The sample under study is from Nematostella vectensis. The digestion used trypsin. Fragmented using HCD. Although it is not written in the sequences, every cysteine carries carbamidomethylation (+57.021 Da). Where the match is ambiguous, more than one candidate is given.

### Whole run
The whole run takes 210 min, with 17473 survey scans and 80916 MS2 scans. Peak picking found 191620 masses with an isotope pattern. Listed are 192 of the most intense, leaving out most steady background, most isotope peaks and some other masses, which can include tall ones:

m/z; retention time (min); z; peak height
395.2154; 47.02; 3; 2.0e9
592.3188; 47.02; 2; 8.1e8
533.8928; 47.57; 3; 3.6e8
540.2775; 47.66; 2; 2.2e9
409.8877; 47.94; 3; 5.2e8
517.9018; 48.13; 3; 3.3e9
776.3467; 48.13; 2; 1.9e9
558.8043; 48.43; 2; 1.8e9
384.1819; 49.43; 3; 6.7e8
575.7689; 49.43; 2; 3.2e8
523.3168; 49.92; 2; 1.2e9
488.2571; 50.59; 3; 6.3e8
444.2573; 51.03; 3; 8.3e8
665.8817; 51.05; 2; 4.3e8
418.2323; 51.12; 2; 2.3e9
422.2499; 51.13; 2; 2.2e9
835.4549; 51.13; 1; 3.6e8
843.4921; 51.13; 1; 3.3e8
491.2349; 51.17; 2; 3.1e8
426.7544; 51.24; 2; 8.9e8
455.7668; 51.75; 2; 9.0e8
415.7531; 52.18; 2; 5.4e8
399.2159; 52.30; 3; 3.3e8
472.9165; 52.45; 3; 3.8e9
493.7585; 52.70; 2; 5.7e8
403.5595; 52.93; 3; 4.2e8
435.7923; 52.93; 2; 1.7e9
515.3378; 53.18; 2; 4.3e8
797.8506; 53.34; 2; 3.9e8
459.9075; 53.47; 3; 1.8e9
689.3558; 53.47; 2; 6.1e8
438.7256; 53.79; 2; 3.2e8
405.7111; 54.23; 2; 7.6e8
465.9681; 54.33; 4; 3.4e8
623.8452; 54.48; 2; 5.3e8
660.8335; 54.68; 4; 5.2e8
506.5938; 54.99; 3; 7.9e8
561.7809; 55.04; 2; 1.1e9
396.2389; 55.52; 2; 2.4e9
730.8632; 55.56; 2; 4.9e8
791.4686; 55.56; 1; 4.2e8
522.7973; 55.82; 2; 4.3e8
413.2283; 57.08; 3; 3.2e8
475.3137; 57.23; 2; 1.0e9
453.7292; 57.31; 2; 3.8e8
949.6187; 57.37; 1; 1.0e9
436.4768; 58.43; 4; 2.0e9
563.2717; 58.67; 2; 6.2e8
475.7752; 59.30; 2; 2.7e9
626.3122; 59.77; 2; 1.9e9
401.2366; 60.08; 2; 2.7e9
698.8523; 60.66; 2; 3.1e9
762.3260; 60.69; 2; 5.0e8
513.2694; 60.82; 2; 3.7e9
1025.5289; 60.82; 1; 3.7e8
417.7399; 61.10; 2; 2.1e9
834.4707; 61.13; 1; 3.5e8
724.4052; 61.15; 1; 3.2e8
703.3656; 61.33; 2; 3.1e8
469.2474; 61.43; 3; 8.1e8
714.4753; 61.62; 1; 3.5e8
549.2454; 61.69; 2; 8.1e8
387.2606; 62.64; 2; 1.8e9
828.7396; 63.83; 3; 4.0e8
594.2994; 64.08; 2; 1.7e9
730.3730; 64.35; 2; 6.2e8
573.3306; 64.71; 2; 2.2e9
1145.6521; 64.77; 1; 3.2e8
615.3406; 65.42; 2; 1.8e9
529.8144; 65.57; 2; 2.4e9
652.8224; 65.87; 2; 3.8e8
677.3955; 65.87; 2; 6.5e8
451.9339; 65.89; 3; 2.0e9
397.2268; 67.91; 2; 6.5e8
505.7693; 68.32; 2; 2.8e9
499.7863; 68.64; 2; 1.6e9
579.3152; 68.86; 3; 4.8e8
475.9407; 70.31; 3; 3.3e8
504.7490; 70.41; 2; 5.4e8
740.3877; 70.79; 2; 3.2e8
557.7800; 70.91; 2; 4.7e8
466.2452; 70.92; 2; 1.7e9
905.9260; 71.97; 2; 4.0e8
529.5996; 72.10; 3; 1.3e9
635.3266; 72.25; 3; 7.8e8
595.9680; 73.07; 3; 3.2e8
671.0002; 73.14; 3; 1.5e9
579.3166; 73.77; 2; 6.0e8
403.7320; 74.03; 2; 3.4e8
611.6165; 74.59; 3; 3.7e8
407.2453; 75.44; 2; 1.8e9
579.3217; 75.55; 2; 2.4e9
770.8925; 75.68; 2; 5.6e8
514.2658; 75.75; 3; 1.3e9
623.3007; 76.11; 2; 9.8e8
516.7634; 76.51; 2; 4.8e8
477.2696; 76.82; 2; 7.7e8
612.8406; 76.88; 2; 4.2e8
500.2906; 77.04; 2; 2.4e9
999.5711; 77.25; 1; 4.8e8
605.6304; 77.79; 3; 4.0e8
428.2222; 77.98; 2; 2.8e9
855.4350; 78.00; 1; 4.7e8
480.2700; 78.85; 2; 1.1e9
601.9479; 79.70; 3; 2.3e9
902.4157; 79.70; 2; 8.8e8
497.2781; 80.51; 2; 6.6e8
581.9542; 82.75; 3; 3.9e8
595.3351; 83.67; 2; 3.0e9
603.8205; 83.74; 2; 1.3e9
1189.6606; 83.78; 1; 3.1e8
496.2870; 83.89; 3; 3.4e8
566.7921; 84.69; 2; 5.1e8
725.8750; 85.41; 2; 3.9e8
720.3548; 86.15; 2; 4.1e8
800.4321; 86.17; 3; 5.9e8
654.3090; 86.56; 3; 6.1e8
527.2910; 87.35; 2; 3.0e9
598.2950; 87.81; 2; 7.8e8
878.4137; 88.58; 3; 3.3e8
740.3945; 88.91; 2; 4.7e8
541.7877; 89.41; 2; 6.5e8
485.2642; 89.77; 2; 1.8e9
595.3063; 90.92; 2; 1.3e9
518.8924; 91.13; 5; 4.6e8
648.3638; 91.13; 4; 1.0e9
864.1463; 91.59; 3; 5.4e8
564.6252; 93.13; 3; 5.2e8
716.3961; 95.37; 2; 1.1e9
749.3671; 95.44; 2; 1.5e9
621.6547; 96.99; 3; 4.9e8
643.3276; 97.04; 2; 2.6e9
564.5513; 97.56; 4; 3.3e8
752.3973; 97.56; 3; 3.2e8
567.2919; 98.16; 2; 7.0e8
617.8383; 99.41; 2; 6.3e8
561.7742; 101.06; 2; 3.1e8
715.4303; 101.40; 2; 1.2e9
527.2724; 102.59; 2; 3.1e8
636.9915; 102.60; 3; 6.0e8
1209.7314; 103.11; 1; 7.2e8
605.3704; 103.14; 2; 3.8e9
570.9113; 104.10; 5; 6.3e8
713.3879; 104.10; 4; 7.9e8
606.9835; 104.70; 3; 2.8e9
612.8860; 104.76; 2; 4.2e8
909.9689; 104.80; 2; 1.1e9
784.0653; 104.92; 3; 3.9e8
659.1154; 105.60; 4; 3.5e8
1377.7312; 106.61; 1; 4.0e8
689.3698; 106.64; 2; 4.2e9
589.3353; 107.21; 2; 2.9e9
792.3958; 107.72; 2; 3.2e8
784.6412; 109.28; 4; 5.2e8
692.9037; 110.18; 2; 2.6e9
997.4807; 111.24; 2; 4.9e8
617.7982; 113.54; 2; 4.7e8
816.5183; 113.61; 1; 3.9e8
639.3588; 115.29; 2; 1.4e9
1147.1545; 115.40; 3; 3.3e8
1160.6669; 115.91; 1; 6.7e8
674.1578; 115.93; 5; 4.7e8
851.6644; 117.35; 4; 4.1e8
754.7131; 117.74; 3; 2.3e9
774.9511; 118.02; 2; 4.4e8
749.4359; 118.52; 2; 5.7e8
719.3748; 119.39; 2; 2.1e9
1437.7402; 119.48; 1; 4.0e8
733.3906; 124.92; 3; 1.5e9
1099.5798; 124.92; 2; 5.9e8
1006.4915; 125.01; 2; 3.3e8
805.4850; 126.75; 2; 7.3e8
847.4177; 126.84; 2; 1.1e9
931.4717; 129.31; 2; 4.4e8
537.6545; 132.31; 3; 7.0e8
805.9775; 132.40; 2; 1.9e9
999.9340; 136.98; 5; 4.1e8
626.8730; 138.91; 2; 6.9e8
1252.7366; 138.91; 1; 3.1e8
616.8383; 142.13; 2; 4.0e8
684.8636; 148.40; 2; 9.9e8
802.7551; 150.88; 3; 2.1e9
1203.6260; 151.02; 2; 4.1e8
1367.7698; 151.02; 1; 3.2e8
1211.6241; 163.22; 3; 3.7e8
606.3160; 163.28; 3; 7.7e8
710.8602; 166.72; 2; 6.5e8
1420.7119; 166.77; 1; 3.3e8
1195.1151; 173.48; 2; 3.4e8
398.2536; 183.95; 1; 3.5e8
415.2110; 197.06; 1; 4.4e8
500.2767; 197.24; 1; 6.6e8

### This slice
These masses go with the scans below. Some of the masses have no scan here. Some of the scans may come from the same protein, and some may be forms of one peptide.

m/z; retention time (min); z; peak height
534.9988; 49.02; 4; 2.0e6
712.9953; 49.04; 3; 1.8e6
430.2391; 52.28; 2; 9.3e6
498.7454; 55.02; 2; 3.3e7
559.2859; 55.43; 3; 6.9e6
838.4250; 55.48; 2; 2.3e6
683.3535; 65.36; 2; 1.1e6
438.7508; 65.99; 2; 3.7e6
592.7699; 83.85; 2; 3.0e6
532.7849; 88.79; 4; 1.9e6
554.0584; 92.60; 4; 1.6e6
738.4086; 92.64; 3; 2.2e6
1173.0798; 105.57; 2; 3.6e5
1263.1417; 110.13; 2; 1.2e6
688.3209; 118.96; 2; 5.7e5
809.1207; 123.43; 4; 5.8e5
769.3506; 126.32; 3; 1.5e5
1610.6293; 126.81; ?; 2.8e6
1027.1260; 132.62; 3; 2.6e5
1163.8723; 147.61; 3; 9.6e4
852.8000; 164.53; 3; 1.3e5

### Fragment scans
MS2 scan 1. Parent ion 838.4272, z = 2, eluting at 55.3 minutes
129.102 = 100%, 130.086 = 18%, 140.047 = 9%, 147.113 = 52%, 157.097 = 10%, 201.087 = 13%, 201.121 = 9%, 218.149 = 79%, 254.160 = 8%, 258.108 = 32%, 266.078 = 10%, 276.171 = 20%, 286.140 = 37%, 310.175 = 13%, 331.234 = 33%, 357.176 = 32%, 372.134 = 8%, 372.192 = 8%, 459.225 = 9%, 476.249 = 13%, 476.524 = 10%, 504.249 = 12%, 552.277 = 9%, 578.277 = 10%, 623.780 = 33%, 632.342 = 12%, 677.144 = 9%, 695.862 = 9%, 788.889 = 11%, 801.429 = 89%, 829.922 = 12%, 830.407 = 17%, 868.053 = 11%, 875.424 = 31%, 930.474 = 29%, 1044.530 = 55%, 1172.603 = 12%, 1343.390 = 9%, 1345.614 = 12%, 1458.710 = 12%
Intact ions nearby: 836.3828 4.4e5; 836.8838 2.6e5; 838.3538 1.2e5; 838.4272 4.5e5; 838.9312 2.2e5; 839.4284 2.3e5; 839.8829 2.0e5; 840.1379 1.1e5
Peptide matches:
#1 VGEAFKNEPNCVIAK | 99%
From: protein disulfide-isomerase (NEMVEDRAFT_v1g239368, A7RMG9)
Assignments: 147.113 y1 | 218.149 y2 | 331.234 y3 | 801.429 y7 | 930.474 y8 | 1044.530 y9 | 1172.603 y10 | 695.862 y12++ | 788.889 y14++ | 157.097 b2 | 286.140 b3 | 357.176 b4 | 504.249 b5 | 632.342 b6 | 875.424 b8 | 623.780 b11++ | 1345.614 b12 | 1458.710 b13 | 130.086 y1-NH3 | 201.121 y2-NH3 | 129.102 a2 | 476.249 a5 | 829.922 precursor-NH3++ | 201.087 internal EA | 258.108 internal GEA | 276.171 internal FK | 372.134 internal PNC

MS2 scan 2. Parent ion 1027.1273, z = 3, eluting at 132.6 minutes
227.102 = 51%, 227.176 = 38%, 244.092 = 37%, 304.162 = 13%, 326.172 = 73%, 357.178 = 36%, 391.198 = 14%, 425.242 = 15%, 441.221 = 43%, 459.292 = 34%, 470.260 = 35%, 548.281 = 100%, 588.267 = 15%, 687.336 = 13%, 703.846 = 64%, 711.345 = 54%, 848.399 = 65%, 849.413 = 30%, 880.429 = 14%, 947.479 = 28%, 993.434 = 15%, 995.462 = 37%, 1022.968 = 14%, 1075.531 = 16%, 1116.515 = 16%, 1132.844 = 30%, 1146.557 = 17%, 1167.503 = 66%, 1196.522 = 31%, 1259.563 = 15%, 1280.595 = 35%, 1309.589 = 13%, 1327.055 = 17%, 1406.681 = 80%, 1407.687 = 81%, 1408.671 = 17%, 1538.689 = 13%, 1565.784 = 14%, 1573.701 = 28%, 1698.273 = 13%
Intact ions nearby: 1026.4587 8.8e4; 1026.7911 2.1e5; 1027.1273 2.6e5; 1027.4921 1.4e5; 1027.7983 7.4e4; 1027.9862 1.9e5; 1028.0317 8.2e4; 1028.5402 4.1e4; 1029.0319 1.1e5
Peptide matches:
#1 VPEVFDCWFESGSMPYAQVHYPFER as its M+2 isotope | 99%
From: Isoleucine--tRNA ligase, cytoplasmic (NEMVEDRAFT_v1g168885, A7SCA3)
Assignments: 304.162 y2 | 548.281 y4 | 711.345 y5 | 848.399 y6 | 947.479 y7 | 1075.531 y8 | 1146.557 y9 | 1406.681 y11 | 703.846 y11++ | 1022.968 y17++ | 1327.055 y21++ | 993.434 y24+++ | 326.172 b3 | 425.242 b4 | 687.336 b6 | 227.102 internal PE | 588.267 internal PEVFD | 1407.687 y11 iso1

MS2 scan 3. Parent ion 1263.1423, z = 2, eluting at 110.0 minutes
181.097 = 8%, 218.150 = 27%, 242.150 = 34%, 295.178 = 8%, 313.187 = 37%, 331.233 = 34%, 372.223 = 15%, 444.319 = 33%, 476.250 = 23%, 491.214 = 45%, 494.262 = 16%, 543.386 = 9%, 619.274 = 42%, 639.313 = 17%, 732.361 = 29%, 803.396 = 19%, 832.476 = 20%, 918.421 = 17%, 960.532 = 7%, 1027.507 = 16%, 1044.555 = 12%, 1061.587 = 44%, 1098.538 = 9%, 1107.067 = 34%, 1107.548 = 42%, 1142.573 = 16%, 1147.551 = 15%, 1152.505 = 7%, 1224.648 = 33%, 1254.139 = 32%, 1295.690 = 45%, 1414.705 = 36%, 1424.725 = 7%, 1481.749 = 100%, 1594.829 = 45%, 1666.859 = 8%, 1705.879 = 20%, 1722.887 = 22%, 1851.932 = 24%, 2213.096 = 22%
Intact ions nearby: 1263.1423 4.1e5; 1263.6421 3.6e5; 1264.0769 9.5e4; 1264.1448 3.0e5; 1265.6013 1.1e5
Peptide matches:
#1 QLAPTYEQLGEAYTQSSDVIIAK | 99%
From: protein disulfide-isomerase (NEMVEDRAFT_v1g239368, A7RMG9)
Assignments: 218.150 y2 | 331.233 y3 | 444.319 y4 | 543.386 y5 | 832.476 y8 | 960.532 y9 | 1061.587 y10 | 1224.648 y11 | 1295.690 y12 | 1424.725 y13 | 1481.749 y14 | 1594.829 y15 | 1722.887 y16 | 1851.932 y17 | 2213.096 y20 | 1142.573 y21++ | 242.150 b2 | 313.187 b3 | 803.396 b7 | 1705.879 y16-NH3 | 1098.538 y20-NH3++ | 295.178 b3-H2O | 494.262 b5-NH3 | 1027.507 b9-NH3 | 1254.139 precursor-H2O++ | 491.214 internal PTYE | 619.274 internal PTYEQ | 732.361 internal PTYEQL

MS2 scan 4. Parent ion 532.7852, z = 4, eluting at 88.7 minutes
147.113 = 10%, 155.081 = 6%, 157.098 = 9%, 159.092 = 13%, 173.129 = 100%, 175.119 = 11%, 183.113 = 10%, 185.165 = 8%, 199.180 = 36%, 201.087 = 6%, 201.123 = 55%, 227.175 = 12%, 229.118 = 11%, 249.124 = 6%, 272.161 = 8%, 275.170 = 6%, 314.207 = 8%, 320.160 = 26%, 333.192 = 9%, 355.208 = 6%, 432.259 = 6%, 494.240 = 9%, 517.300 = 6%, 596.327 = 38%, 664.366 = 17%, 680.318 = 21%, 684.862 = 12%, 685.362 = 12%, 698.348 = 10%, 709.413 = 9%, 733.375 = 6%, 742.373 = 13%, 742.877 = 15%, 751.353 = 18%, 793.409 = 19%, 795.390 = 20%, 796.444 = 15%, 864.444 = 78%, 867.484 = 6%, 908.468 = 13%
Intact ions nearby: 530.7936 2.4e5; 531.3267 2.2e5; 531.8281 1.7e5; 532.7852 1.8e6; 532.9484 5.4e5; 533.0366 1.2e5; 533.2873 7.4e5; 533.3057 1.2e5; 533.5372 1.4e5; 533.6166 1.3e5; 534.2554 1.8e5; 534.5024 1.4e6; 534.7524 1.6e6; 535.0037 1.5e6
Peptide matches:
#1 LLEFDEKPFAAASIGQVHR | 90%
From: ABC1 atypical kinase-like domain-containing protein (NEMVEDRAFT_v1g110027, A7S9I4)
Assignments: 175.119 y1 | 596.327 y5 | 709.413 y6 | 355.208 y6++ | 796.444 y7 | 867.484 y8 | 227.175 b2 | 199.180 a2

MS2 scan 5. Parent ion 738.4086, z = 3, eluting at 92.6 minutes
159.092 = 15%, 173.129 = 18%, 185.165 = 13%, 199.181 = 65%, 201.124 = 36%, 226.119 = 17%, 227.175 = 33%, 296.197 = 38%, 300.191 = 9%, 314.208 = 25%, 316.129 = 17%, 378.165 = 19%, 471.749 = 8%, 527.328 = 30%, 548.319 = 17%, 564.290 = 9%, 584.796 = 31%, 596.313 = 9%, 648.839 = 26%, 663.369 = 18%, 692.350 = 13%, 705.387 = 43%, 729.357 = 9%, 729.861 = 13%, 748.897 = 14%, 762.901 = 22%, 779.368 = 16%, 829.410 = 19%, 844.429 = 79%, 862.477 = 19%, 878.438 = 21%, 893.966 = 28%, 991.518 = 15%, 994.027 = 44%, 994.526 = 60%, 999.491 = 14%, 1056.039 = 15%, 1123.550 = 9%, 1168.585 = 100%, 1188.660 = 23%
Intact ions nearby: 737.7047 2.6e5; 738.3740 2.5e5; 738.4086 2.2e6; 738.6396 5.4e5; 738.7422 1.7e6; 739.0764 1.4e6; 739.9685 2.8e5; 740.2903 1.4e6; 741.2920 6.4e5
Peptide matches:
#1 LLSLVYDIKPELHQNFRQ | 99%
From: V-type proton ATPase subunit G (NEMVEDRAFT_v1g191954, A7SP62)
Assignments: 564.290 y4 | 692.350 y5 | 829.410 y6 | 471.749 y7++ | 1168.585 y9 | 584.796 y9++ | 648.839 y10++ | 705.387 y11++ | 762.901 y12++ | 844.429 y13++ | 893.966 y14++ | 994.027 y16++ | 227.175 b2 | 314.208 b3 | 296.197 b3-H2O | 199.181 a2 | 173.129 internal LS-CO | 201.124 internal LS | 300.191 internal SLV | 378.165 internal VYD | 994.526 y16++ iso1

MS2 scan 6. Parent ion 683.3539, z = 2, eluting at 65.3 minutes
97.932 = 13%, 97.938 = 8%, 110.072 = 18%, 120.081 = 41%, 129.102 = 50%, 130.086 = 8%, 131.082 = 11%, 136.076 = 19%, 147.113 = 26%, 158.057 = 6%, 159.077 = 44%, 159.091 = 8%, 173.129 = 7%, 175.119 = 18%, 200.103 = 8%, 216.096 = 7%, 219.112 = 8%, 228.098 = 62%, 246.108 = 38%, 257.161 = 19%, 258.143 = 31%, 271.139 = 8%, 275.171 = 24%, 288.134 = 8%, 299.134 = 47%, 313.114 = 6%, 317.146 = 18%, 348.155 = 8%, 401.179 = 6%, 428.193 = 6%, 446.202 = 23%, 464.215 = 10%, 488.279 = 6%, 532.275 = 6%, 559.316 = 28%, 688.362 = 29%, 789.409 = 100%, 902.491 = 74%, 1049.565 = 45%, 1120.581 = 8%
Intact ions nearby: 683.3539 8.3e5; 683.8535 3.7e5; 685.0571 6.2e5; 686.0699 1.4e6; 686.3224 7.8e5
Peptide matches:
#1 TGSAFLTEANVQK | 99%
From: ABC1 atypical kinase-like domain-containing protein (NEMVEDRAFT_v1g110027, A7S9I4)
Assignments: 147.113 y1 | 275.171 y2 | 488.279 y4 | 559.316 y5 | 688.362 y6 | 789.409 y7 | 902.491 y8 | 1049.565 y9 | 159.077 b2 | 246.108 b3 | 317.146 b4 | 464.215 b5 | 129.102 y1-H2O | 130.086 y1-NH3 | 257.161 y2-H2O | 258.143 y2-NH3 | 228.098 b3-H2O | 299.134 b4-H2O | 446.202 b5-H2O | 131.082 a2 | 216.096 internal GSA | 219.112 internal AF | 120.081 imm(F)

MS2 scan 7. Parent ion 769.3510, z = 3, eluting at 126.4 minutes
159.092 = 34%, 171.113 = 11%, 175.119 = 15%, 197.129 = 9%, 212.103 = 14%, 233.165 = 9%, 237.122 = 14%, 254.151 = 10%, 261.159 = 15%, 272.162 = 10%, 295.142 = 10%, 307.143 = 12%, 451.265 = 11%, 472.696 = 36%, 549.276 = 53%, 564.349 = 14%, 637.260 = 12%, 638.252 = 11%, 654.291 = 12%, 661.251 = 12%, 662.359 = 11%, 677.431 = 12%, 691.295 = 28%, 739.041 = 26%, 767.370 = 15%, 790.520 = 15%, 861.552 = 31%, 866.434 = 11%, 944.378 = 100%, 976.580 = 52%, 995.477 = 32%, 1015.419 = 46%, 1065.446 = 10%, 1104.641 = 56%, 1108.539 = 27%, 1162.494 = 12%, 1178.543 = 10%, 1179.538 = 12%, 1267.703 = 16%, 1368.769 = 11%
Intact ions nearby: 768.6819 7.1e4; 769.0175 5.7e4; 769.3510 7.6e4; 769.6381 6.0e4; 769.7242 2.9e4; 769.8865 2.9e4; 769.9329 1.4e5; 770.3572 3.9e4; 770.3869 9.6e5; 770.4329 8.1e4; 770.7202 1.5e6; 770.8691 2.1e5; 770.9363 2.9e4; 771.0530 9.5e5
Peptide matches:
#1 NPDNNVLVEFFAPWCGHCK as its M+2 isotope | 99%
From: protein disulfide-isomerase (NEMVEDRAFT_v1g239368, A7RMG9)
Assignments: 307.143 y2 | 661.251 y5 | 944.378 y7 | 472.696 y7++ | 1015.419 y8 | 1162.494 y9 | 212.103 b2 | 654.291 b6 | 767.370 b7 | 866.434 b8 | 995.477 b9 | 637.260 b6-NH3 | 295.142 internal FF | 638.252 internal PWCGH | 159.092 imm(W)

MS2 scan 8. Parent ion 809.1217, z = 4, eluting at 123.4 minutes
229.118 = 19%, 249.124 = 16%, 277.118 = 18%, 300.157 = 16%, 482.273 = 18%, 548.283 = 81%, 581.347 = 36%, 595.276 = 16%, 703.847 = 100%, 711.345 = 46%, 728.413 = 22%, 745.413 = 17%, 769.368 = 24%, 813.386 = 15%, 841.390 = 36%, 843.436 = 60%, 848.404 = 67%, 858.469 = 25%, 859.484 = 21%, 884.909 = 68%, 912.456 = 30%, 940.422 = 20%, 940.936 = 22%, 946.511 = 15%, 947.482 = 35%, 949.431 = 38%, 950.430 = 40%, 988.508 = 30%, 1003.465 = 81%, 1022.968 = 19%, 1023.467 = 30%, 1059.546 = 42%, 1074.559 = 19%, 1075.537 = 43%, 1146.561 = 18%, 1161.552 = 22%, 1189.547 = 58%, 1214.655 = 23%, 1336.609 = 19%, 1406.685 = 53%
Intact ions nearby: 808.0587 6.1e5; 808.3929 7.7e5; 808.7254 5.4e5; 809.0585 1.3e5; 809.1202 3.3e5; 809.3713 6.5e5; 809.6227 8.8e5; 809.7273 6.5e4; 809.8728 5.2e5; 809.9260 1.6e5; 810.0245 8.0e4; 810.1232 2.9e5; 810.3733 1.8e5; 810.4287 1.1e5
Peptide matches:
#1 RVPEVFDCWFESGSMPYAQVHYPFER | 99%
From: Isoleucine--tRNA ligase, cytoplasmic (NEMVEDRAFT_v1g168885, A7SCA3)
Assignments: 548.283 y4 | 711.345 y5 | 848.404 y6 | 947.482 y7 | 1075.537 y8 | 1146.561 y9 | 1406.685 y11 | 703.847 y11++ | 769.368 y12++ | 841.390 y14++ | 884.909 y15++ | 949.431 y16++ | 1022.968 y17++ | 482.273 b4 | 581.347 b5 | 728.413 b6 | 843.436 b7 | 1003.465 b8 | 1189.547 b9 | 595.276 b9++ | 1336.609 b10 | 940.422 y16-H2O++ | 1161.552 a9 | 229.118 internal EV | 249.124 internal FE-CO | 277.118 internal FE | 1023.467 y17++ iso1

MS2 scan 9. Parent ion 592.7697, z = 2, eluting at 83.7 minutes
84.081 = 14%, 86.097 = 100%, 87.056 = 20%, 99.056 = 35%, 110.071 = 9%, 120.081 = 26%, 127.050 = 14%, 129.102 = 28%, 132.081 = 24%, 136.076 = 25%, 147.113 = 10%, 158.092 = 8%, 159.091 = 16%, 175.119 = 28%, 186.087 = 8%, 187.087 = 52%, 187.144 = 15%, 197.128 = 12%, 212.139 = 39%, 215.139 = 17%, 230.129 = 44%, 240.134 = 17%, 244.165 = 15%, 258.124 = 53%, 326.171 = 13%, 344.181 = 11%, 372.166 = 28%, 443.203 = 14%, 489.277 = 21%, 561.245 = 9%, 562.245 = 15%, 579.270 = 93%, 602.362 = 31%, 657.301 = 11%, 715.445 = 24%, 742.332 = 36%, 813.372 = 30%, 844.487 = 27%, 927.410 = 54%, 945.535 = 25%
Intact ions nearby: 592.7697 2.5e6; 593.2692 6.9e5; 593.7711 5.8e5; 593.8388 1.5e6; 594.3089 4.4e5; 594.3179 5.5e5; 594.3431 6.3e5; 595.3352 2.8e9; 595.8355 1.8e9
Peptide matches:
#1 AWNAYPFCR | 99%
From: Phosphatidylinositol transfer protein N-terminal domain-containing protein (NEMVEDRAFT_v1g183595, A7RZ09)
Assignments: 175.119 y1 | 579.270 y4 | 742.332 y5 | 813.372 y6 | 927.410 y7 | 258.124 b2 | 372.166 b3 | 443.203 b4 | 158.092 y1-NH3 | 562.245 y4-NH3 | 230.129 a2 | 186.087 internal NA | 87.056 imm(N) | 120.081 imm(F) | 136.076 imm(Y) | 159.091 imm(W)

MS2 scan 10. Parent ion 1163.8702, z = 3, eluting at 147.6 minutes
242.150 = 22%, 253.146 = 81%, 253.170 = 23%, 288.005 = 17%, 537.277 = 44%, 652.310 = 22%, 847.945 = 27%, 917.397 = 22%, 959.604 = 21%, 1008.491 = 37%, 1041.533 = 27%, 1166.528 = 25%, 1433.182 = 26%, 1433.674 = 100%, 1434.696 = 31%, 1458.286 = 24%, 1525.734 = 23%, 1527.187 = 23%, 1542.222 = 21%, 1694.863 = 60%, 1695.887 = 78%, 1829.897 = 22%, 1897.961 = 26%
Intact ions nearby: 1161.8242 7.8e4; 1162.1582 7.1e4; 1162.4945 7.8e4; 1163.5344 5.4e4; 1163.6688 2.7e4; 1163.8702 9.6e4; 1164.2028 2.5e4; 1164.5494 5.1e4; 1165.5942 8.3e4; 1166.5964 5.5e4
Peptide matches:
#1 FMQTDPNWSNFFYDPEADKIYLLDFGASR as its M+2 isotope | 45%
#2 FMQTDPN[Deamidated]WSNFFYDPEADKIYLLDFGASR as its M+1 isotope | 5%
#3 FMQTDPNWSN[Deamidated]FFYDPEADKIYLLDFGASR as its M+1 isotope | 5%
From: ABC1 atypical kinase-like domain-containing protein (NEMVEDRAFT_v1g110027, A7S9I4), if the peptide is right
Assignments for the leading candidate: 537.277 y5 | 652.310 y6 | 1041.533 y9 | 1694.863 y15 | 847.945 y15++ | 1433.182 y24++ | 1433.674 y24++ iso1

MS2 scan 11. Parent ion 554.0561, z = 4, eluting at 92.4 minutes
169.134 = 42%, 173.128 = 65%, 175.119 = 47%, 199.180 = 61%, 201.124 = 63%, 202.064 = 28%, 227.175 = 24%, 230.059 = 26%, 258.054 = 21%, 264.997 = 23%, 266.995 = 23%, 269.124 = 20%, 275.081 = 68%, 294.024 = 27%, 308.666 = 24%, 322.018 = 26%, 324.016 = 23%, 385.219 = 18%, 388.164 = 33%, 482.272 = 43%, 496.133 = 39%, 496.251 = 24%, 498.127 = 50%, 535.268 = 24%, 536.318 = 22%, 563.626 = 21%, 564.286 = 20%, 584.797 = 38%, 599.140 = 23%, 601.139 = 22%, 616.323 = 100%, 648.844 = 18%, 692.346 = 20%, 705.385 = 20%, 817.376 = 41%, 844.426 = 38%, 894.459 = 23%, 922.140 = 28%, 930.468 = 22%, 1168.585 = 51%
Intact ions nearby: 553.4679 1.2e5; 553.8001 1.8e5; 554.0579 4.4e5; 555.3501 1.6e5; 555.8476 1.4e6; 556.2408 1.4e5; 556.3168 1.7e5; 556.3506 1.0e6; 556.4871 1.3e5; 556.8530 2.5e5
The same neutral mass as scan 5, in a different charge state and at about the same time. Shared peaks include scan 5's b2, y4, y5, y9, y9++, y10++, y11++ and y13++.
Peptide matches:
#1 LLSLVYDIKPELHQNFRQ | 90%
From: V-type proton ATPase subunit G (NEMVEDRAFT_v1g191954, A7SP62)
Assignments: 564.286 y4 | 692.346 y5 | 1168.585 y9 | 584.797 y9++ | 648.844 y10++ | 705.385 y11++ | 844.426 y13++ | 227.175 b2 | 199.180 a2

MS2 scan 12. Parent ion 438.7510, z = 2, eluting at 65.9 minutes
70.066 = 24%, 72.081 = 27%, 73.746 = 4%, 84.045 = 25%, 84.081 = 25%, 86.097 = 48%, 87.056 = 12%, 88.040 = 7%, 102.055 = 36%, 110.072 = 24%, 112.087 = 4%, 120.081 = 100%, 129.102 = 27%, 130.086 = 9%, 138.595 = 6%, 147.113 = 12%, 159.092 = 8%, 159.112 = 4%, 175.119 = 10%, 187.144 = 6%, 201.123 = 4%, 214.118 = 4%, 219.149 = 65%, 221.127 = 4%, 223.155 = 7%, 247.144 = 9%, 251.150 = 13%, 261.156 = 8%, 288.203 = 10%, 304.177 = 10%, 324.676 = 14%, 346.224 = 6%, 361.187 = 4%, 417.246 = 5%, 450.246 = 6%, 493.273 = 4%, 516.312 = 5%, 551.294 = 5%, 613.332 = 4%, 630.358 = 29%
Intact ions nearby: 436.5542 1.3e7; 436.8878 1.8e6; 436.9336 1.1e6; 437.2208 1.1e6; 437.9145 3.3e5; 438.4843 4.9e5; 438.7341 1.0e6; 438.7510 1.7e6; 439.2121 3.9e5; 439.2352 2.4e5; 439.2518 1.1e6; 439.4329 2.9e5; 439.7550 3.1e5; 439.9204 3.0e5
Peptide matches:
#1 FVNVELR | 99%
From: Isoleucine--tRNA ligase, cytoplasmic (NEMVEDRAFT_v1g168885, A7SCA3)
Assignments: 175.119 y1 | 288.203 y2 | 417.246 y3 | 516.312 y4 | 630.358 y5 | 247.144 b2 | 361.187 b3 | 613.332 y5-NH3 | 219.149 a2 | 214.118 internal VN | 72.081 imm(V) | 84.045 imm(E-H2O) | 86.097 imm(L/I) | 87.056 imm(N) | 102.055 imm(E) | 112.087 imm(R-NH3) | 120.081 imm(F)

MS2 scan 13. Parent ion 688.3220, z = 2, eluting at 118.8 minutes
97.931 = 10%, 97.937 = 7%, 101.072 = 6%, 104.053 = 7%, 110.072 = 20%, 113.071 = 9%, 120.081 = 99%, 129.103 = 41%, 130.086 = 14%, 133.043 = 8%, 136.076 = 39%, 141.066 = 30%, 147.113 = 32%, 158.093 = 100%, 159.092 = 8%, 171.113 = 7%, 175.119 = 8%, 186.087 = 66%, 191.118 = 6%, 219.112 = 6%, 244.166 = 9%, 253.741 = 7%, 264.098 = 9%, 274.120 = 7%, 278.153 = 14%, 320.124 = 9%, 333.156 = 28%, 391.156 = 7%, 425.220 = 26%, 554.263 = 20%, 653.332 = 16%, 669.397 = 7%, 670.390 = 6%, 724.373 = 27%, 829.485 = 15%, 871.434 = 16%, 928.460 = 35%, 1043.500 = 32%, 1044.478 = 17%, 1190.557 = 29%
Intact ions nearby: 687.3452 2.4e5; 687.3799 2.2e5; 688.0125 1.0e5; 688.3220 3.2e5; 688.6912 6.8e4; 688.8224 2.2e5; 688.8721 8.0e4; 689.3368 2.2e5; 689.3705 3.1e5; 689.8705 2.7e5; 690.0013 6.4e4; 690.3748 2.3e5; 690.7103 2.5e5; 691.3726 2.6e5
Peptide matches:
#1 NAFDGFAVEFMK | 99%
From: protein disulfide-isomerase (NEMVEDRAFT_v1g239368, A7RMG9)
Assignments: 147.113 y1 | 278.153 y2 | 425.220 y3 | 554.263 y4 | 653.332 y5 | 724.373 y6 | 871.434 y7 | 928.460 y8 | 1190.557 y10 | 186.087 b2 | 333.156 b3 | 129.103 y1-H2O | 130.086 y1-NH3 | 158.093 a2 | 171.113 internal AV | 191.118 internal AF-CO | 219.112 internal AF | 320.124 internal FDG | 104.053 imm(M) | 120.081 imm(F)

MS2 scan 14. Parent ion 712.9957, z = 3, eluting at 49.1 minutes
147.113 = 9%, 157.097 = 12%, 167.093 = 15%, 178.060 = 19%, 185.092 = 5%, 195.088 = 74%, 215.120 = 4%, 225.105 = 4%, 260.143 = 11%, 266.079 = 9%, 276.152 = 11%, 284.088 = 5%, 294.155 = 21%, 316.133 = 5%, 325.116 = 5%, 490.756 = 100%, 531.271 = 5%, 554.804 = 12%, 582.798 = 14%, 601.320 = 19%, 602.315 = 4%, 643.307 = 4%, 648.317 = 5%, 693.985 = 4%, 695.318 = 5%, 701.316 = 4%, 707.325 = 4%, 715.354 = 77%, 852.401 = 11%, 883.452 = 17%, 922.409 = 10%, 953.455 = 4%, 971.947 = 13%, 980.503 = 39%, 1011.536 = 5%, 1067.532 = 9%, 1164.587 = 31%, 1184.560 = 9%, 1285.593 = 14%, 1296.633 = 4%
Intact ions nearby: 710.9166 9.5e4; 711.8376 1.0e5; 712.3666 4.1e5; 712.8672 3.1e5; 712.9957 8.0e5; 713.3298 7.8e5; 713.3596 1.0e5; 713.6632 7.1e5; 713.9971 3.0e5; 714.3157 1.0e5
Peptide matches:
#1 GHVNDDTITGSSTHPSPVCR | 90%
From: Isoleucine--tRNA ligase, cytoplasmic (NEMVEDRAFT_v1g168885, A7SCA3)
Assignments: 531.271 y4 | 715.354 y6 | 953.455 y8 | 1184.560 y11 | 1285.593 y12 | 643.307 y12++ | 922.409 y17++ | 971.947 y18++ | 693.985 y19+++ | 195.088 b2 | 294.155 b3 | 167.093 a2 | 707.325 precursor-NH3+++ | 157.097 internal PS-CO | 185.092 internal PS

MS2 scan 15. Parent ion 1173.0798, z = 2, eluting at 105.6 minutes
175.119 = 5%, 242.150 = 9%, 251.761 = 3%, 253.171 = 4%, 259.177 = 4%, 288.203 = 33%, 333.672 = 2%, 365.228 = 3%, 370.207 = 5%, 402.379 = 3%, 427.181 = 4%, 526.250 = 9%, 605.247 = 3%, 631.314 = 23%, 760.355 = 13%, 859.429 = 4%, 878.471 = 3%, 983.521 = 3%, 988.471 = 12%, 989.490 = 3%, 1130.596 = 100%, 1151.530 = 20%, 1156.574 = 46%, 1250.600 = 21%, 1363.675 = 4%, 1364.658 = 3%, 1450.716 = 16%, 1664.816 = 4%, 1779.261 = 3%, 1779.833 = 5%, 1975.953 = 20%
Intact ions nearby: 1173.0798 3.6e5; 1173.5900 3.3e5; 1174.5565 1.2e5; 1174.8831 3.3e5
Peptide matches:
#1 AGLQPVDDVSIVYEVEPSGSQR | 99%
From: Isoleucine--tRNA ligase, cytoplasmic (NEMVEDRAFT_v1g168885, A7SCA3)
Assignments: 175.119 y1 | 631.314 y6 | 760.355 y7 | 859.429 y8 | 988.471 y9 | 1151.530 y10 | 1250.600 y11 | 1363.675 y12 | 1450.716 y13 | 1664.816 y15 | 1779.833 y16 | 1975.953 y18 | 242.150 b3 | 370.207 b4 | 427.181 internal PVDD | 526.250 internal PVDDV

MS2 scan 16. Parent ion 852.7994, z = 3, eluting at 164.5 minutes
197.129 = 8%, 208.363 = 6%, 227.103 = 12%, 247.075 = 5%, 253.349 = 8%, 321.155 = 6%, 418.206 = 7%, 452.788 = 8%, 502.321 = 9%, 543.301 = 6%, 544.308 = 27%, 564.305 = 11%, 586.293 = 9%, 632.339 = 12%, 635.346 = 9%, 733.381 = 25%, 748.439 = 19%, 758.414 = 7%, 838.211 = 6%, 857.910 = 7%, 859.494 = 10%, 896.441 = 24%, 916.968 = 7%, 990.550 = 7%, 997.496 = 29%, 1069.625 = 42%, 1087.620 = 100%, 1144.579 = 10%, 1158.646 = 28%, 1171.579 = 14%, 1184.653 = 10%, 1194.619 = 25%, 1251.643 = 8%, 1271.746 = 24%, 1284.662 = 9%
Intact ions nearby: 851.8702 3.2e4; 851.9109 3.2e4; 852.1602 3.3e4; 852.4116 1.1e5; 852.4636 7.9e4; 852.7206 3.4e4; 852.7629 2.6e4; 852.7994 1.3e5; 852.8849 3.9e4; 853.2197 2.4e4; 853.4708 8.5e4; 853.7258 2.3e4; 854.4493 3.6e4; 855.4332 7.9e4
Peptide matches:
#1 LGQMLSIQDNALIAPELLAIFER as its M+1 isotope | 90%
From: ABC1 atypical kinase-like domain-containing protein (NEMVEDRAFT_v1g110027, A7S9I4)
Assignments: 564.305 y4 | 635.346 y5 | 748.439 y6 | 990.550 y8 | 1087.620 y9 | 544.308 y9++ | 1158.646 y10 | 1271.746 y11 | 543.301 b5 | 1171.579 b11 | 1284.662 b12 | 1069.625 y9-H2O | 1184.653 y21-NH3++ | 227.103 internal PE

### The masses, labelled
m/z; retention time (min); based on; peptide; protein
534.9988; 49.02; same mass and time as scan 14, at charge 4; GHVNDDTITGSSTHPSPVCR; Isoleucine--tRNA ligase, cytoplasmic (A7SCA3)
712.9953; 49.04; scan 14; GHVNDDTITGSSTHPSPVCR; Isoleucine--tRNA ligase, cytoplasmic (A7SCA3)
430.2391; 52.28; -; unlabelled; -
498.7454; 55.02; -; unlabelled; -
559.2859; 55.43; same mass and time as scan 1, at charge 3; VGEAFKNEPNCVIAK; protein disulfide-isomerase (A7RMG9)
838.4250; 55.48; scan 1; VGEAFKNEPNCVIAK; protein disulfide-isomerase (A7RMG9)
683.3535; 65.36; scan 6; TGSAFLTEANVQK; ABC1 atypical kinase-like domain-containing protein (A7S9I4)
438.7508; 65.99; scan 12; FVNVELR; Isoleucine--tRNA ligase, cytoplasmic (A7SCA3)
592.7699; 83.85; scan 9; AWNAYPFCR; Phosphatidylinositol transfer protein N-terminal domain-containing protein (A7RZ09)
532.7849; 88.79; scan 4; LLEFDEKPFAAASIGQVHR; ABC1 atypical kinase-like domain-containing protein (A7S9I4)
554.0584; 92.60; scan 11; LLSLVYDIKPELHQNFRQ; V-type proton ATPase subunit G (A7SP62)
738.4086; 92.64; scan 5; LLSLVYDIKPELHQNFRQ; V-type proton ATPase subunit G (A7SP62)
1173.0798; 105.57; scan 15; AGLQPVDDVSIVYEVEPSGSQR; Isoleucine--tRNA ligase, cytoplasmic (A7SCA3)
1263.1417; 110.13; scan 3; QLAPTYEQLGEAYTQSSDVIIAK; protein disulfide-isomerase (A7RMG9)
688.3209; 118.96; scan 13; NAFDGFAVEFMK; protein disulfide-isomerase (A7RMG9)
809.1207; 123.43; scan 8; RVPEVFDCWFESGSMPYAQVHYPFER; Isoleucine--tRNA ligase, cytoplasmic (A7SCA3)
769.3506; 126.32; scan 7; NPDNNVLVEFFAPWCGHCK as its M+2 isotope; protein disulfide-isomerase (A7RMG9)
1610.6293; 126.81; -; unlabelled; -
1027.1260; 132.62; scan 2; VPEVFDCWFESGSMPYAQVHYPFER as its M+2 isotope; Isoleucine--tRNA ligase, cytoplasmic (A7SCA3)
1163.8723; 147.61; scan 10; FMQTDPNWSNFFYDPEADKIYLLDFGASR as its M+2 isotope (only a guess); ABC1 atypical kinase-like domain-containing protein (A7S9I4), if the peptide is right
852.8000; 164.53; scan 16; LGQMLSIQDNALIAPELLAIFER as its M+1 isotope; ABC1 atypical kinase-like domain-containing protein (A7S9I4)

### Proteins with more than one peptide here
- Scans 1, 3, 7 and 13: 4 peptides of protein disulfide-isomerase (NEMVEDRAFT_v1g239368, A7RMG9). These scans cover residues 56-78, 156-174, 183-197 and 266-277 of its 363 residues.
- Scans 2, 8, 12, 14 and 15: 5 peptides of Isoleucine--tRNA ligase, cytoplasmic (NEMVEDRAFT_v1g168885, A7SCA3). These scans cover residues 507-532, 988-1009 and 1059-1085 of its 1163 residues.
- Scans 4, 6 and 16: 3 peptides of ABC1 atypical kinase-like domain-containing protein (NEMVEDRAFT_v1g110027, A7S9I4). These scans cover residues 54-66, 81-103 and 132-150 of its 446 residues. Scan 10 may belong here too.